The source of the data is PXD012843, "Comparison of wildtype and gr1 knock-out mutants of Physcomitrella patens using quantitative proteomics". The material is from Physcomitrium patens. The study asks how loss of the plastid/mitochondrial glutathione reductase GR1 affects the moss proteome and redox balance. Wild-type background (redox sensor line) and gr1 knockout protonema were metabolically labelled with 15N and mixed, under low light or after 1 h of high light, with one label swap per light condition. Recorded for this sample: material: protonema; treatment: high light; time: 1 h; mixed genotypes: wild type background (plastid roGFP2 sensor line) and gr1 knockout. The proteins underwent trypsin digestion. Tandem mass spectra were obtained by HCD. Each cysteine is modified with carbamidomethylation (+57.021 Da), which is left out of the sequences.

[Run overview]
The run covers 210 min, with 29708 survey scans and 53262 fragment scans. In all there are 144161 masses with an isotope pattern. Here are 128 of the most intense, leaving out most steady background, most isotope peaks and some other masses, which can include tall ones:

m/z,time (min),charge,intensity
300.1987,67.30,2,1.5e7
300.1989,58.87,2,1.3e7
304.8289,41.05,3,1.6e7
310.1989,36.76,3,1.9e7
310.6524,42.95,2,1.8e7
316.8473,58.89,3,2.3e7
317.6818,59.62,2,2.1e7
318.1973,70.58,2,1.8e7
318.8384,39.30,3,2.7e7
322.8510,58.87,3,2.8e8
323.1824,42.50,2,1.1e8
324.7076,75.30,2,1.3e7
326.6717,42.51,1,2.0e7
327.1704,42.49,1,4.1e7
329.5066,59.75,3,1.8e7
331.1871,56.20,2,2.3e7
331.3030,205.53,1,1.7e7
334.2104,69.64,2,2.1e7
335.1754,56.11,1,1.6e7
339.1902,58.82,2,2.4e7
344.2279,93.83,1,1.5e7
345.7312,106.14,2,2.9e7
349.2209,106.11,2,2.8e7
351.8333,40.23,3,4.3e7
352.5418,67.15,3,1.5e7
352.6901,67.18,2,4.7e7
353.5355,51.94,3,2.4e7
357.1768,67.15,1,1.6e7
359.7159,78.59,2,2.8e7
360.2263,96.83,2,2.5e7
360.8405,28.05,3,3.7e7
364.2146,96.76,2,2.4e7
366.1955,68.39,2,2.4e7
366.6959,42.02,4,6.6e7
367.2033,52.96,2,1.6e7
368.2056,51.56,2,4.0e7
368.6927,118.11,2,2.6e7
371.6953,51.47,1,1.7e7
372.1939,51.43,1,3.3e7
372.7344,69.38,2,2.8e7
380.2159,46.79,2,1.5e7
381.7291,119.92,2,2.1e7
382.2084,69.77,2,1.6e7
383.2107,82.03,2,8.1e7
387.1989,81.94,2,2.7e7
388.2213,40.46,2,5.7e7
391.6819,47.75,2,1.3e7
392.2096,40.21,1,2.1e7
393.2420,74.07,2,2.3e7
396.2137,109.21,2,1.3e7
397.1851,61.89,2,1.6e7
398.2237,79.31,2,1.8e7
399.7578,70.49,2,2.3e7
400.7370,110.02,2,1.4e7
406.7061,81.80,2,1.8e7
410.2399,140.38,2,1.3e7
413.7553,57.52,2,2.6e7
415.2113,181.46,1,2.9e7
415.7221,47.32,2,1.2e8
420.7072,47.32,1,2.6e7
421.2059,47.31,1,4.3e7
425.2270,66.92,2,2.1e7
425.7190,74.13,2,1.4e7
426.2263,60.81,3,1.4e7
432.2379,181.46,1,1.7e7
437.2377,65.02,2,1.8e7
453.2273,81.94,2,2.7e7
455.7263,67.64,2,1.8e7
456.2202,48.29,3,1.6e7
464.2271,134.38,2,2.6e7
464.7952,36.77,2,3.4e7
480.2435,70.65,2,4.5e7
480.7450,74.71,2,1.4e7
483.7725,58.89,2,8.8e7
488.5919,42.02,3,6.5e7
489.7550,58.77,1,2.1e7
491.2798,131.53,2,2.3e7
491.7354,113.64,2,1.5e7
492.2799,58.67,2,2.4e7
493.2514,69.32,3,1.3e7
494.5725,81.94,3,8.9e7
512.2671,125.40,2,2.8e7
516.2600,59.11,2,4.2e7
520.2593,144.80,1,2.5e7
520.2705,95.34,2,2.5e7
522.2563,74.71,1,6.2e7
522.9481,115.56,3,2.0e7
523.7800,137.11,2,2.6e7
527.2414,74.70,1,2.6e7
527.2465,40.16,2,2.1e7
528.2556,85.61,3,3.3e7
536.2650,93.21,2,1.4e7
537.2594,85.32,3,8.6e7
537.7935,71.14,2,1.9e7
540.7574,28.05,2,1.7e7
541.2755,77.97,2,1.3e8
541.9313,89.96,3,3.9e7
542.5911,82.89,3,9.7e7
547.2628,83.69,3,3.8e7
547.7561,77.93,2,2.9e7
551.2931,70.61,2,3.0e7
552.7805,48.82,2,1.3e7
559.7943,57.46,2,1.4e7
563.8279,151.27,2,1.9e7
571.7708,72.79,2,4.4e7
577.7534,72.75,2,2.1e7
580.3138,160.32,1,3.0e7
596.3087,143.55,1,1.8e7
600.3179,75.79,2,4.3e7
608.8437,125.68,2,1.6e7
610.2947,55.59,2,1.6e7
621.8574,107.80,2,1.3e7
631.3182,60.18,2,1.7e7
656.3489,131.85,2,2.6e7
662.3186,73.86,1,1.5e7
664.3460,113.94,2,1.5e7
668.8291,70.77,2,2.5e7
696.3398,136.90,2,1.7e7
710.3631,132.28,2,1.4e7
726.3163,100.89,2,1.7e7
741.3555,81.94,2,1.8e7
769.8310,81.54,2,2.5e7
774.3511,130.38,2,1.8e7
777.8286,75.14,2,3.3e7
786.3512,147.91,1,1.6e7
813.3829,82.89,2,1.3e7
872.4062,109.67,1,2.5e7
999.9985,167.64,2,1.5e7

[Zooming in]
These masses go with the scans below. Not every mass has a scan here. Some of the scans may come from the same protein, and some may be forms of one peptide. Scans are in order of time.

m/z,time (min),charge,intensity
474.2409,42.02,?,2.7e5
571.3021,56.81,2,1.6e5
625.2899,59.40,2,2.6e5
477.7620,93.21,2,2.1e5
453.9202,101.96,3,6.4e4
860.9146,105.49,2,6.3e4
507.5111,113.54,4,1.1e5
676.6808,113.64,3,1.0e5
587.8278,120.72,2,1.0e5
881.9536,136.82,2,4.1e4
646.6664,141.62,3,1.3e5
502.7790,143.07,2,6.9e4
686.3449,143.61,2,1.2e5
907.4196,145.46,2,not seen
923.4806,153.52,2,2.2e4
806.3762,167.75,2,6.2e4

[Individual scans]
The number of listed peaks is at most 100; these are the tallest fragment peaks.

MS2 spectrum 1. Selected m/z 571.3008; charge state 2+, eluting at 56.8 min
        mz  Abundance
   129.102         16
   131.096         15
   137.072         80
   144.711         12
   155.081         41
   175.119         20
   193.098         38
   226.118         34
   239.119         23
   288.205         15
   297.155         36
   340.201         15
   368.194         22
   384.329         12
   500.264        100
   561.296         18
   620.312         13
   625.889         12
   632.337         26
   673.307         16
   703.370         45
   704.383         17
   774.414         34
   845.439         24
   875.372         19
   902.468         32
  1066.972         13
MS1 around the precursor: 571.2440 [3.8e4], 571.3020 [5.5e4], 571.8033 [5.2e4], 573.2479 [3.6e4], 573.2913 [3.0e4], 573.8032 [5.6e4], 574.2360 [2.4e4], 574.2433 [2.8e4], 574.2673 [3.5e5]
Matched peaks: 175.119: y1 +R; 288.205: y2 +I; 561.296: y5 +GSE; 632.337: y6 +A; 703.370: y7 +A; 774.414: y8 +A; 845.439: y9 +A; 902.468: y10 +G; 500.264: y11++ +P; 297.155: b4; 368.194: b5 +A; 620.312: b9-H2O; 155.081: PG internal; 226.118: APG internal
Rank 1: AAPGAAAAGSEIR
Estimated confidence: 99%
From: Sec16 Sec23-binding domain-containing protein (LOC112276713, A0A7I4FK34)

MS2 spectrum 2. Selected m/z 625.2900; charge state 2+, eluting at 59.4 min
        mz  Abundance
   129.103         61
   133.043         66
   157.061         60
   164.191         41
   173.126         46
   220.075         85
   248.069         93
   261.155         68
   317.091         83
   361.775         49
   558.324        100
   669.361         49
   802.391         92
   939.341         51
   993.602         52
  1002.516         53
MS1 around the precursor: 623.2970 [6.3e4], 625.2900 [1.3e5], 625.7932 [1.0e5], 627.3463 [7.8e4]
Matched peaks: 261.155: y2 +NK; 558.324: y5 +PTV; 802.391: y7 +DE; 1002.516: y9 +SL; 248.069: b2 +CS; 129.103: y1-H2O; 669.361: y6-H2O; 317.091: b3-H2O; 133.043: a1; 220.075: a2
Rank 1: CSSLDEPTVNK
Estimated confidence: 90%
From: Uncharacterized protein (LOC112277494, A9TVZ4)

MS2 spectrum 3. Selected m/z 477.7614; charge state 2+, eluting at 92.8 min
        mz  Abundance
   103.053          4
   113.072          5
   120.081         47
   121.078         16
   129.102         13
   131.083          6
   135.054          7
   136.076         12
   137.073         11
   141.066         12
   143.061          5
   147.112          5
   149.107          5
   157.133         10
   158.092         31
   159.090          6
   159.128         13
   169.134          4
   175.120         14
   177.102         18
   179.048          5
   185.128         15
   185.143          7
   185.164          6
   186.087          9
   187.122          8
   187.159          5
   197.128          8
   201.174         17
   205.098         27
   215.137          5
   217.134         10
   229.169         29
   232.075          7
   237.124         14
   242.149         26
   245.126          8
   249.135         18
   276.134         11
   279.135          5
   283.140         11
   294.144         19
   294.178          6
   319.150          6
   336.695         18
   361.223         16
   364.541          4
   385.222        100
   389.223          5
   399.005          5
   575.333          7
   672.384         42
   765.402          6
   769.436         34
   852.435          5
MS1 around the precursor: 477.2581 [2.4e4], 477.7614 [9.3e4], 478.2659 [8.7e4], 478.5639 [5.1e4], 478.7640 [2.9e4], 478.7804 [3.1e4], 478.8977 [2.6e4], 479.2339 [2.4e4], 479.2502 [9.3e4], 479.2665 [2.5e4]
Matched peaks: 175.120: y1 +R; 575.333: y5; 672.384: y6 +P; 336.695: y6++; 769.436: y7 +P; 385.222: y7++; 186.087: b2 +NA; 283.140: b3 +P; 158.092: a2; 169.134: PV-CO internal; 177.102: GF-CO internal; 197.128: PV internal; 205.098: GF internal; 120.081: immonium F
Rank 1: NAPPVPGFR
Estimated confidence: 60%
From: peptidylprolyl isomerase (LOC112291918, A0A2K1JIJ9), if the peptide is right

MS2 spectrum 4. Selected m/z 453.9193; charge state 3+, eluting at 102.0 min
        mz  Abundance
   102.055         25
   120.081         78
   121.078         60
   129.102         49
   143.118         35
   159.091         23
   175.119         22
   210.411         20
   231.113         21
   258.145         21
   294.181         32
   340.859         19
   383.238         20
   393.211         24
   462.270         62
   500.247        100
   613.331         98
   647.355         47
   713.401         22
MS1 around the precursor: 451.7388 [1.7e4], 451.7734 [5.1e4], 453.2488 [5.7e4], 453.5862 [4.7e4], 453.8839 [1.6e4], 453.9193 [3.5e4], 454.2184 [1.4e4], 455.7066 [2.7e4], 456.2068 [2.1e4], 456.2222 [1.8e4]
Matched peaks: 294.181: y2 +FK; 462.270: y4 +PA; 647.355: y6 +AN; 500.247: b4; 613.331: b5 +L; 129.102: y1-H2O; 120.081: immonium F
Rank 1: LRDDLVANPAFK via the M+1 peak
Estimated confidence: 90%
From: Mitochondrial Rho GTPase (LOC112293516, A9TB50)

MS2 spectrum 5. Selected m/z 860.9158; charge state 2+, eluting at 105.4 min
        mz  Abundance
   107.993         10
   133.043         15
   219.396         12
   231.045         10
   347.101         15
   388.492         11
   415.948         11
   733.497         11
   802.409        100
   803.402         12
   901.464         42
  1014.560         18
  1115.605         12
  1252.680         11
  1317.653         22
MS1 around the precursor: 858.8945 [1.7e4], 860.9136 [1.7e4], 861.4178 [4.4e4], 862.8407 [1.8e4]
Matched peaks: 802.409: y8; 901.464: y9 +V; 1014.560: y10 +I; 1115.605: y11 +T; 1317.653: y13 +DS; 347.101: CAD internal; 133.043: immonium C(cam)
Rank 1: ATCADSTIVPGEGLSSR
Estimated confidence: 90%
From: Outer envelope pore protein 24, chloroplastic (LOC112292304, A9SCY3)

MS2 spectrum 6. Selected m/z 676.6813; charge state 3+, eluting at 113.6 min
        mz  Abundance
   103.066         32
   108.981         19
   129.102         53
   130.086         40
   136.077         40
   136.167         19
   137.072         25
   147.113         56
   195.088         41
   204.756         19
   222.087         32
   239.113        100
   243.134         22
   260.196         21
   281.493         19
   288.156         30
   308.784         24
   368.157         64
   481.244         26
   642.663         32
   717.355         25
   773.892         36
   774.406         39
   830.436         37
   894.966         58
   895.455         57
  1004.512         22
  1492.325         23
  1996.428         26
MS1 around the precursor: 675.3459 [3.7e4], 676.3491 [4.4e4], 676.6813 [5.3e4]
Matched peaks: 147.113: y1 +K; 260.196: y2 +L; 1004.512: y9; 717.355: y13++; 773.892: y14++ +L; 830.436: y15++ +I; 894.966: y16++ +E; 642.663: y17+++ +H; 239.113: b2 +TH; 368.157: b3 +E; 481.244: b4 +I; 129.102: y1-H2O; 130.086: y1-NH3; 243.134: EI internal
Rank 1: THEILGMQITDRDEGALK via the M+1 peak
Estimated confidence: 90%
From: Uncharacterized protein (LOC112277494, A9TVZ4)

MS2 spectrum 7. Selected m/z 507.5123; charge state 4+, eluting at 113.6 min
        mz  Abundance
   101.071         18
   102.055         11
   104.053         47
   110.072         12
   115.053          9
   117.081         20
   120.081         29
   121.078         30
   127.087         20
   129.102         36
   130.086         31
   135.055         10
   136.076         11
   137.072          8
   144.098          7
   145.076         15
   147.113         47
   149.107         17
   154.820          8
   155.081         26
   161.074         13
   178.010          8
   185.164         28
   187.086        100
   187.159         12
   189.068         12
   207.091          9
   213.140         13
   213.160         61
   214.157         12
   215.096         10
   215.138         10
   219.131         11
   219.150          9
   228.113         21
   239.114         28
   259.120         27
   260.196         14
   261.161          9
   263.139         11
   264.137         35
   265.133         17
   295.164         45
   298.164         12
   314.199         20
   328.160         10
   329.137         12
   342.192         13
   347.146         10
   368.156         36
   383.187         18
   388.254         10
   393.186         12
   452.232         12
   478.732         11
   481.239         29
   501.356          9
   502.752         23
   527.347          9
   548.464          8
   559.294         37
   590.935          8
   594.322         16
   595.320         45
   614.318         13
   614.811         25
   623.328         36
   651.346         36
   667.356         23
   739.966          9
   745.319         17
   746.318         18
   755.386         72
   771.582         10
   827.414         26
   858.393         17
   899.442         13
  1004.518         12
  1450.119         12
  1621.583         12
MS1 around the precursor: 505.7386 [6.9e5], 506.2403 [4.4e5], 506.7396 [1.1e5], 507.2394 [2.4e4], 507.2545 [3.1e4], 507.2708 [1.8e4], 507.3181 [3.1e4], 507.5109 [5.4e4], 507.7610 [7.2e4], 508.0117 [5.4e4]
Matched peaks: 147.113: y1 +K; 260.196: y2 +L; 388.254: y4 +GA; 452.232: y8++; 502.752: y9++ +T; 559.294: y10++ +I; 623.328: y11++ +Q; 239.114: b2 +TH; 368.156: b3 +E; 481.239: b4 +I; 594.322: b5 +L; 651.346: b6 +G; 129.102: y1-H2O; 130.086: y1-NH3; 614.318: y6-H2O; 614.811: y11-NH3++; 101.071: immonium Q; 102.055: immonium E; 104.053: immonium M; 110.072: immonium H
Rank 1: THEILGMQITDRDEGALK
Estimated confidence: 99%
From: Uncharacterized protein (LOC112277494, A9TVZ4)

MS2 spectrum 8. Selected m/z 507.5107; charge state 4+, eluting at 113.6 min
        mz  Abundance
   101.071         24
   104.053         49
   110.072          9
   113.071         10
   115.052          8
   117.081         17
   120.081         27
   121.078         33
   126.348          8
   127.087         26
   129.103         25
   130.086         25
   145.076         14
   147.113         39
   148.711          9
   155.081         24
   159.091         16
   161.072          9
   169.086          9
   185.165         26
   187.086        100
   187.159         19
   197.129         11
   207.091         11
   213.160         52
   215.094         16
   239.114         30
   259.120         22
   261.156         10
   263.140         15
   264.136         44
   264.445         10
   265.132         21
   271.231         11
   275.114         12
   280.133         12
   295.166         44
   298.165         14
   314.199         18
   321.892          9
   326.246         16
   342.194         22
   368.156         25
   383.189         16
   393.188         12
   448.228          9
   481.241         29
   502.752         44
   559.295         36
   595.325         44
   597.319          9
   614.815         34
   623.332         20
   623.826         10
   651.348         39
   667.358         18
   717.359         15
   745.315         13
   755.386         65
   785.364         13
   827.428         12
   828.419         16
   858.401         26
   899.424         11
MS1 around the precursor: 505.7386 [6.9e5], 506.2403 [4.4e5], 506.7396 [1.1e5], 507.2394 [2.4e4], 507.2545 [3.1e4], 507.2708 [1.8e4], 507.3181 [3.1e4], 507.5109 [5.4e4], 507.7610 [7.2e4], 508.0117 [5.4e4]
The same precursor as scan 7 and at about the same time. Recurring here: that scan's b2, b3, b4, b6, y1, y9++, y10++ and y11++.
Matched peaks: 147.113: y1 +K; 502.752: y9++; 559.295: y10++ +I; 623.332: y11++ +Q; 717.359: y13++ +GM; 239.114: b2 +TH; 368.156: b3 +E; 481.241: b4 +I; 651.348: b6 +LG; 129.103: y1-H2O; 130.086: y1-NH3; 614.815: y11-NH3++; 101.071: immonium Q; 104.053: immonium M; 110.072: immonium H
Rank 1: THEILGMQITDRDEGALK
Estimated confidence: 99%
From: Uncharacterized protein (LOC112277494, A9TVZ4)

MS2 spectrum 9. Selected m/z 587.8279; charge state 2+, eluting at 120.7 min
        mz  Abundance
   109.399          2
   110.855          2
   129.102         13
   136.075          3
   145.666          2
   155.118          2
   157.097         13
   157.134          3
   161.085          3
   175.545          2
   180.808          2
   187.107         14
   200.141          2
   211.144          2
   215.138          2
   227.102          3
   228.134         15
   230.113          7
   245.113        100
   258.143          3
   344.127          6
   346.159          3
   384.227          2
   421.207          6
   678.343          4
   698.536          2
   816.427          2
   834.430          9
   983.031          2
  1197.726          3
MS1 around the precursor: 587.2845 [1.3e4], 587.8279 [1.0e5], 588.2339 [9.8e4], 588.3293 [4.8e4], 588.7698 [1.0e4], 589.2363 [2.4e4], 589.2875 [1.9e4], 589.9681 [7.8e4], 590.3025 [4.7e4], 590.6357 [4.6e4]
Matched peaks: 421.207: y4; 678.343: y6 +EK; 834.430: y8 +GV; 157.097: b2 +GV; 228.134: b3 +A; 816.427: y8-H2O; 129.102: a2; 200.141: a3
Rank 1: GVALGVEKPGTF
Estimated confidence: 90%
From: Outer envelope pore protein 24, chloroplastic (LOC112292304, A9SCY3)

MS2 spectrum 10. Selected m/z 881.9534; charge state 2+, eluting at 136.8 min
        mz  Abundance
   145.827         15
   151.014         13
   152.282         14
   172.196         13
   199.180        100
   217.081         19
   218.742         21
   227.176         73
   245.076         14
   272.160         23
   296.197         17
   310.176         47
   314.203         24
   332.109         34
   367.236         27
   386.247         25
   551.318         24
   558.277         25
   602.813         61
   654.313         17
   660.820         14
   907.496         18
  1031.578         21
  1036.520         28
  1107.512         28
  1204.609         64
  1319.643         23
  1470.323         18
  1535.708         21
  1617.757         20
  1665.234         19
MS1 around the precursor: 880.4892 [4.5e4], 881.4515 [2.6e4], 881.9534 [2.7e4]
Matched peaks: 310.176: y2 +YK; 551.318: y5 +AAV; 907.496: y8 +QEV; 1036.520: y9 +E; 1204.609: y11 +PA; 602.813: y11++; 1319.643: y12 +D; 1535.708: y14 +SE; 227.176: b2 +LL; 314.203: b3 +S; 558.277: b5 +ED; 296.197: b3-H2O; 199.180: a2; 217.081: SE internal; 245.076: ED internal; 332.109: SED internal
Rank 1: LLSEDPAEQEVAAVYK via the M+1 peak
Estimated confidence: 99%
From: Sec16 Sec23-binding domain-containing protein (LOC112276713, A0A7I4FK34)

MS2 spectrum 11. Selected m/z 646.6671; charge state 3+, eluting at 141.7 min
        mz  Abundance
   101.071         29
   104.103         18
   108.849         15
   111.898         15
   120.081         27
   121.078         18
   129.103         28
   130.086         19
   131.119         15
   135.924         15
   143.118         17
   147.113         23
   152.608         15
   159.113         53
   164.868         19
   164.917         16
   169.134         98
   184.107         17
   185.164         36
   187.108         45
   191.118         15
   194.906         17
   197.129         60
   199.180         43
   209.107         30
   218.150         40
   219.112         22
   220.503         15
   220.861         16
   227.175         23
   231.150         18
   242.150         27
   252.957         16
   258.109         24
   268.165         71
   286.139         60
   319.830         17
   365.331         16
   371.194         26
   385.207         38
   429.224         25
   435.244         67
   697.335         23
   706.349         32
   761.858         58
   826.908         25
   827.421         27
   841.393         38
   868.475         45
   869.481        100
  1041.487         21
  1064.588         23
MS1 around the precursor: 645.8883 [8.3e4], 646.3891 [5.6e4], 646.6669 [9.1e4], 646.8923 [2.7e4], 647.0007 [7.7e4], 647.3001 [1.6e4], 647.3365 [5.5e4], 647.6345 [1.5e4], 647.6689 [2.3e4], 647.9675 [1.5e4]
Matched peaks: 147.113: y1 +K; 218.150: y2 +A; 1041.487: y9; 826.908: y14++; 187.108: b2 +VS; 129.103: y1-H2O; 130.086: y1-NH3; 697.335: y12-H2O++; 761.858: y13-NH3++; 268.165: b3-H2O; 159.113: a2; 371.194: LQE internal; 101.071: immonium Q
Rank 1: VSVLQELQAEHDELEAK
Estimated confidence: 90%
From: Uncharacterized protein (LOC112277494, A9TVZ4)

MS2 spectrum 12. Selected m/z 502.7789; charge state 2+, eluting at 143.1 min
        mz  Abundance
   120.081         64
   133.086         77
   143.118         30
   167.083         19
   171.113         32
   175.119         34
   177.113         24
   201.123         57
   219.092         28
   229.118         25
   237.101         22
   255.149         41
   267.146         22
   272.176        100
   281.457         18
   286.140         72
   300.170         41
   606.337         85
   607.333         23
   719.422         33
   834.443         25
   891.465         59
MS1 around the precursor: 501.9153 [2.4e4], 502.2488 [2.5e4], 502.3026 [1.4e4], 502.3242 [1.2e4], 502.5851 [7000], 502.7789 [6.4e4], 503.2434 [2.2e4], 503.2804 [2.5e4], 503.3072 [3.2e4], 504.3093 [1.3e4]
Matched peaks: 175.119: y1 +R; 606.337: y5; 719.422: y6 +I; 834.443: y7 +D; 891.465: y8 +G; 171.113: b2 +LG; 286.140: b3 +D; 143.118: a2; 201.123: DI-CO internal; 229.118: DI internal; 120.081: immonium F
Rank 1: LGDIGNLFR
Estimated confidence: 99%
From: Mitochondrial Rho GTPase (LOC112293516, A9TB50)

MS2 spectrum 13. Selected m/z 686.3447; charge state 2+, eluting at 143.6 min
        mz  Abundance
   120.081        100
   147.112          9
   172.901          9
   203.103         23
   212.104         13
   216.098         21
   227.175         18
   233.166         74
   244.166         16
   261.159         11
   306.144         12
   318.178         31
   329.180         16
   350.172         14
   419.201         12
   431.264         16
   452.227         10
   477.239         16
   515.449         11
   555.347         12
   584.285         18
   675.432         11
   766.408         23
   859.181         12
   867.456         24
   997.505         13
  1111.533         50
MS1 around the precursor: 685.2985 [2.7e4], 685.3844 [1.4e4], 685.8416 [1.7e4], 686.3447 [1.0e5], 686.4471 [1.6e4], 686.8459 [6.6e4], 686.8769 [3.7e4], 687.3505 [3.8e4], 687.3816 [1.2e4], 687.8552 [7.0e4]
Matched peaks: 147.112: y1 +K; 318.178: y4 +GGG; 431.264: y5 +L; 766.408: y8 +STF; 867.456: y9 +T; 261.159: b2 +LF; 1111.533: b10; 233.166: a2; 120.081: immonium F
Rank 1: LFDETSTFLGGGK
Estimated confidence: 99%
From: Sec16 Sec23-binding domain-containing protein (LOC112276713, A0A7I4FK34)

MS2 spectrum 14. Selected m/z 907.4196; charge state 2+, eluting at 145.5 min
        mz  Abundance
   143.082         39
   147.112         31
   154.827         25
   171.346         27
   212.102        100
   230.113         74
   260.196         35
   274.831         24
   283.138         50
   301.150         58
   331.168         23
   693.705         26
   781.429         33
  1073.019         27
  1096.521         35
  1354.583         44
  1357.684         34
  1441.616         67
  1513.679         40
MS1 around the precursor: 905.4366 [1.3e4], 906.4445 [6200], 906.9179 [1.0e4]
Matched peaks: 147.112: y1 +K; 260.196: y2 +L; 781.429: y6; 1096.521: y9 +DAE; 230.113: b3 +ASA; 301.150: b4 +A; 212.102: b3-H2O; 283.138: b4-H2O; 143.082: AA internal
Rank 1: ASAAASEEDAETWSFLK via the M+1 peak
Estimated confidence: 90%
From: Sec16 Sec23-binding domain-containing protein (LOC112276713, A0A7I4FK34)

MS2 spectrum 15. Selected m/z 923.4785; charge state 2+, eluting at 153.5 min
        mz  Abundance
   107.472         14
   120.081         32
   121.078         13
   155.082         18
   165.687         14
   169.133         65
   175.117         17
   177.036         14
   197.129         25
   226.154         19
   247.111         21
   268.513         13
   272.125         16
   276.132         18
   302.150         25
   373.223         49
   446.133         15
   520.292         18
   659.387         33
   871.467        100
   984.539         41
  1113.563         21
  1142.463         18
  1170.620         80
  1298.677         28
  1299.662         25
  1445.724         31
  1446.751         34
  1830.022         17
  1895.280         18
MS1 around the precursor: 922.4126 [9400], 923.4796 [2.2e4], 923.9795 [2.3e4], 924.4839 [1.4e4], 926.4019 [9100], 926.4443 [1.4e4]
Matched peaks: 175.117: y1 +R; 659.387: y7; 871.467: y9 +PD; 984.539: y10 +L; 1170.620: y12 +GE; 1298.677: y13 +Q; 1445.724: y14 +F; 302.150: b3 +FGP; 155.082: GP internal; 169.133: PV-CO internal; 197.129: PV internal; 276.132: FQ internal; 120.081: immonium F
Rank 1: FGPVFQGELPDGTGVAVR
Estimated confidence: 90%
From: Protein kinase domain-containing protein (LOC112289318, A0A2K1L7Q7)

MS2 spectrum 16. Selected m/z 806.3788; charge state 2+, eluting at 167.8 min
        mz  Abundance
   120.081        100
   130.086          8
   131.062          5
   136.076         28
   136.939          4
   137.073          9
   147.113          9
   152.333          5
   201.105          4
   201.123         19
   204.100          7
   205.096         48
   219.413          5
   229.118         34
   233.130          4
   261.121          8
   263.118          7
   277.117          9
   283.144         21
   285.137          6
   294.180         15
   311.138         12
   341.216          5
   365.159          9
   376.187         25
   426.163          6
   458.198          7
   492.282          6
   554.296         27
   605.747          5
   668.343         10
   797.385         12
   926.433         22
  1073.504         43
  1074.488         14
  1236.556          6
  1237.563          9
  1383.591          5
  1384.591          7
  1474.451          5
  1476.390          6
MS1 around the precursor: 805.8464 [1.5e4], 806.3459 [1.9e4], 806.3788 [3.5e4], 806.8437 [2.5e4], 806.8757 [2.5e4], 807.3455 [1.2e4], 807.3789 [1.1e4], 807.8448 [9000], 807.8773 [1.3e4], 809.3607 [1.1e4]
Matched peaks: 147.113: y1 +K; 294.180: y2 +F; 554.296: y4 +PY; 668.343: y5 +N; 797.385: y6 +E; 926.433: y7 +E; 1073.504: y8 +F; 1236.556: y9 +Y; 229.118: b2 +LD; 376.187: b3 +F; 130.086: y1-NH3; 201.123: a2; 233.130: PY-CO internal; 261.121: PY internal; 277.117: FE internal; 283.144: FY-CO internal; 311.138: FY internal; 120.081: immonium F; 136.076: immonium Y
Rank 1: LDFYFEENPYFK
Estimated confidence: 90%
From: Uncharacterized protein (LOC112277494, A9TVZ4)

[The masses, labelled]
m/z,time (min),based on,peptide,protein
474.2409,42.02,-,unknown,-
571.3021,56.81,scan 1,AAPGAAAAGSEIR,Sec16 Sec23-binding domain-containing protein (A0A7I4FK34)
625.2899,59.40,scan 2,CSSLDEPTVNK,Uncharacterized protein (A9TVZ4)
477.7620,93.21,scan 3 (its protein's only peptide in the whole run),NAPPVPGFR (uncertain),"peptidylprolyl isomerase (A0A2K1JIJ9), if the peptide is right (rests on one peptide)"
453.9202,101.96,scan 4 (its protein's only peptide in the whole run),LRDDLVANPAFK via the M+1 peak,Mitochondrial Rho GTPase (A9TB50) (rests on one peptide)
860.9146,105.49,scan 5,ATCADSTIVPGEGLSSR,"Outer envelope pore protein 24, chloroplastic (A9SCY3)"
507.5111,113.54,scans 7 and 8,THEILGMQITDRDEGALK,Uncharacterized protein (A9TVZ4)
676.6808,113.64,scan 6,THEILGMQITDRDEGALK via the M+1 peak,Uncharacterized protein (A9TVZ4)
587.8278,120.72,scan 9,GVALGVEKPGTF,"Outer envelope pore protein 24, chloroplastic (A9SCY3)"
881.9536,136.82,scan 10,LLSEDPAEQEVAAVYK via the M+1 peak,Sec16 Sec23-binding domain-containing protein (A0A7I4FK34)
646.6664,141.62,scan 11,VSVLQELQAEHDELEAK,Uncharacterized protein (A9TVZ4)
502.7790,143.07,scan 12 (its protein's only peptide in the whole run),LGDIGNLFR,Mitochondrial Rho GTPase (A9TB50) (rests on one peptide)
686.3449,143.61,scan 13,LFDETSTFLGGGK,Sec16 Sec23-binding domain-containing protein (A0A7I4FK34)
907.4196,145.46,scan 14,ASAAASEEDAETWSFLK via the M+1 peak,Sec16 Sec23-binding domain-containing protein (A0A7I4FK34)
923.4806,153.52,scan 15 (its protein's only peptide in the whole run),FGPVFQGELPDGTGVAVR,Protein kinase domain-containing protein (A0A2K1L7Q7) (rests on one peptide)
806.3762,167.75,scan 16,LDFYFEENPYFK,Uncharacterized protein (A9TVZ4)

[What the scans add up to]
- Scans 1, 10, 13 and 14: 4 peptides of Sec16 Sec23-binding domain-containing protein (LOC112276713, A0A7I4FK34). These scans cover residues 104-119, 420-432, 469-485 and 1099-1111 of its 1195 residues.
- Scans 2, 6, 7, 8, 11 and 16: 4 peptides of Uncharacterized protein (LOC112277494, A9TVZ4). These scans cover residues 66-82, 149-166, 173-183 and 187-198 of its 393 residues.
- Scans 4 and 12: 2 peptides of Mitochondrial Rho GTPase (LOC112293516, A9TB50). These scans cover residues 286-297 and 570-578 of its 638 residues.
- Scans 5 and 9: 2 peptides of Outer envelope pore protein 24, chloroplastic (LOC112292304, A9SCY3). These scans cover residues 32-60 of its 214 residues.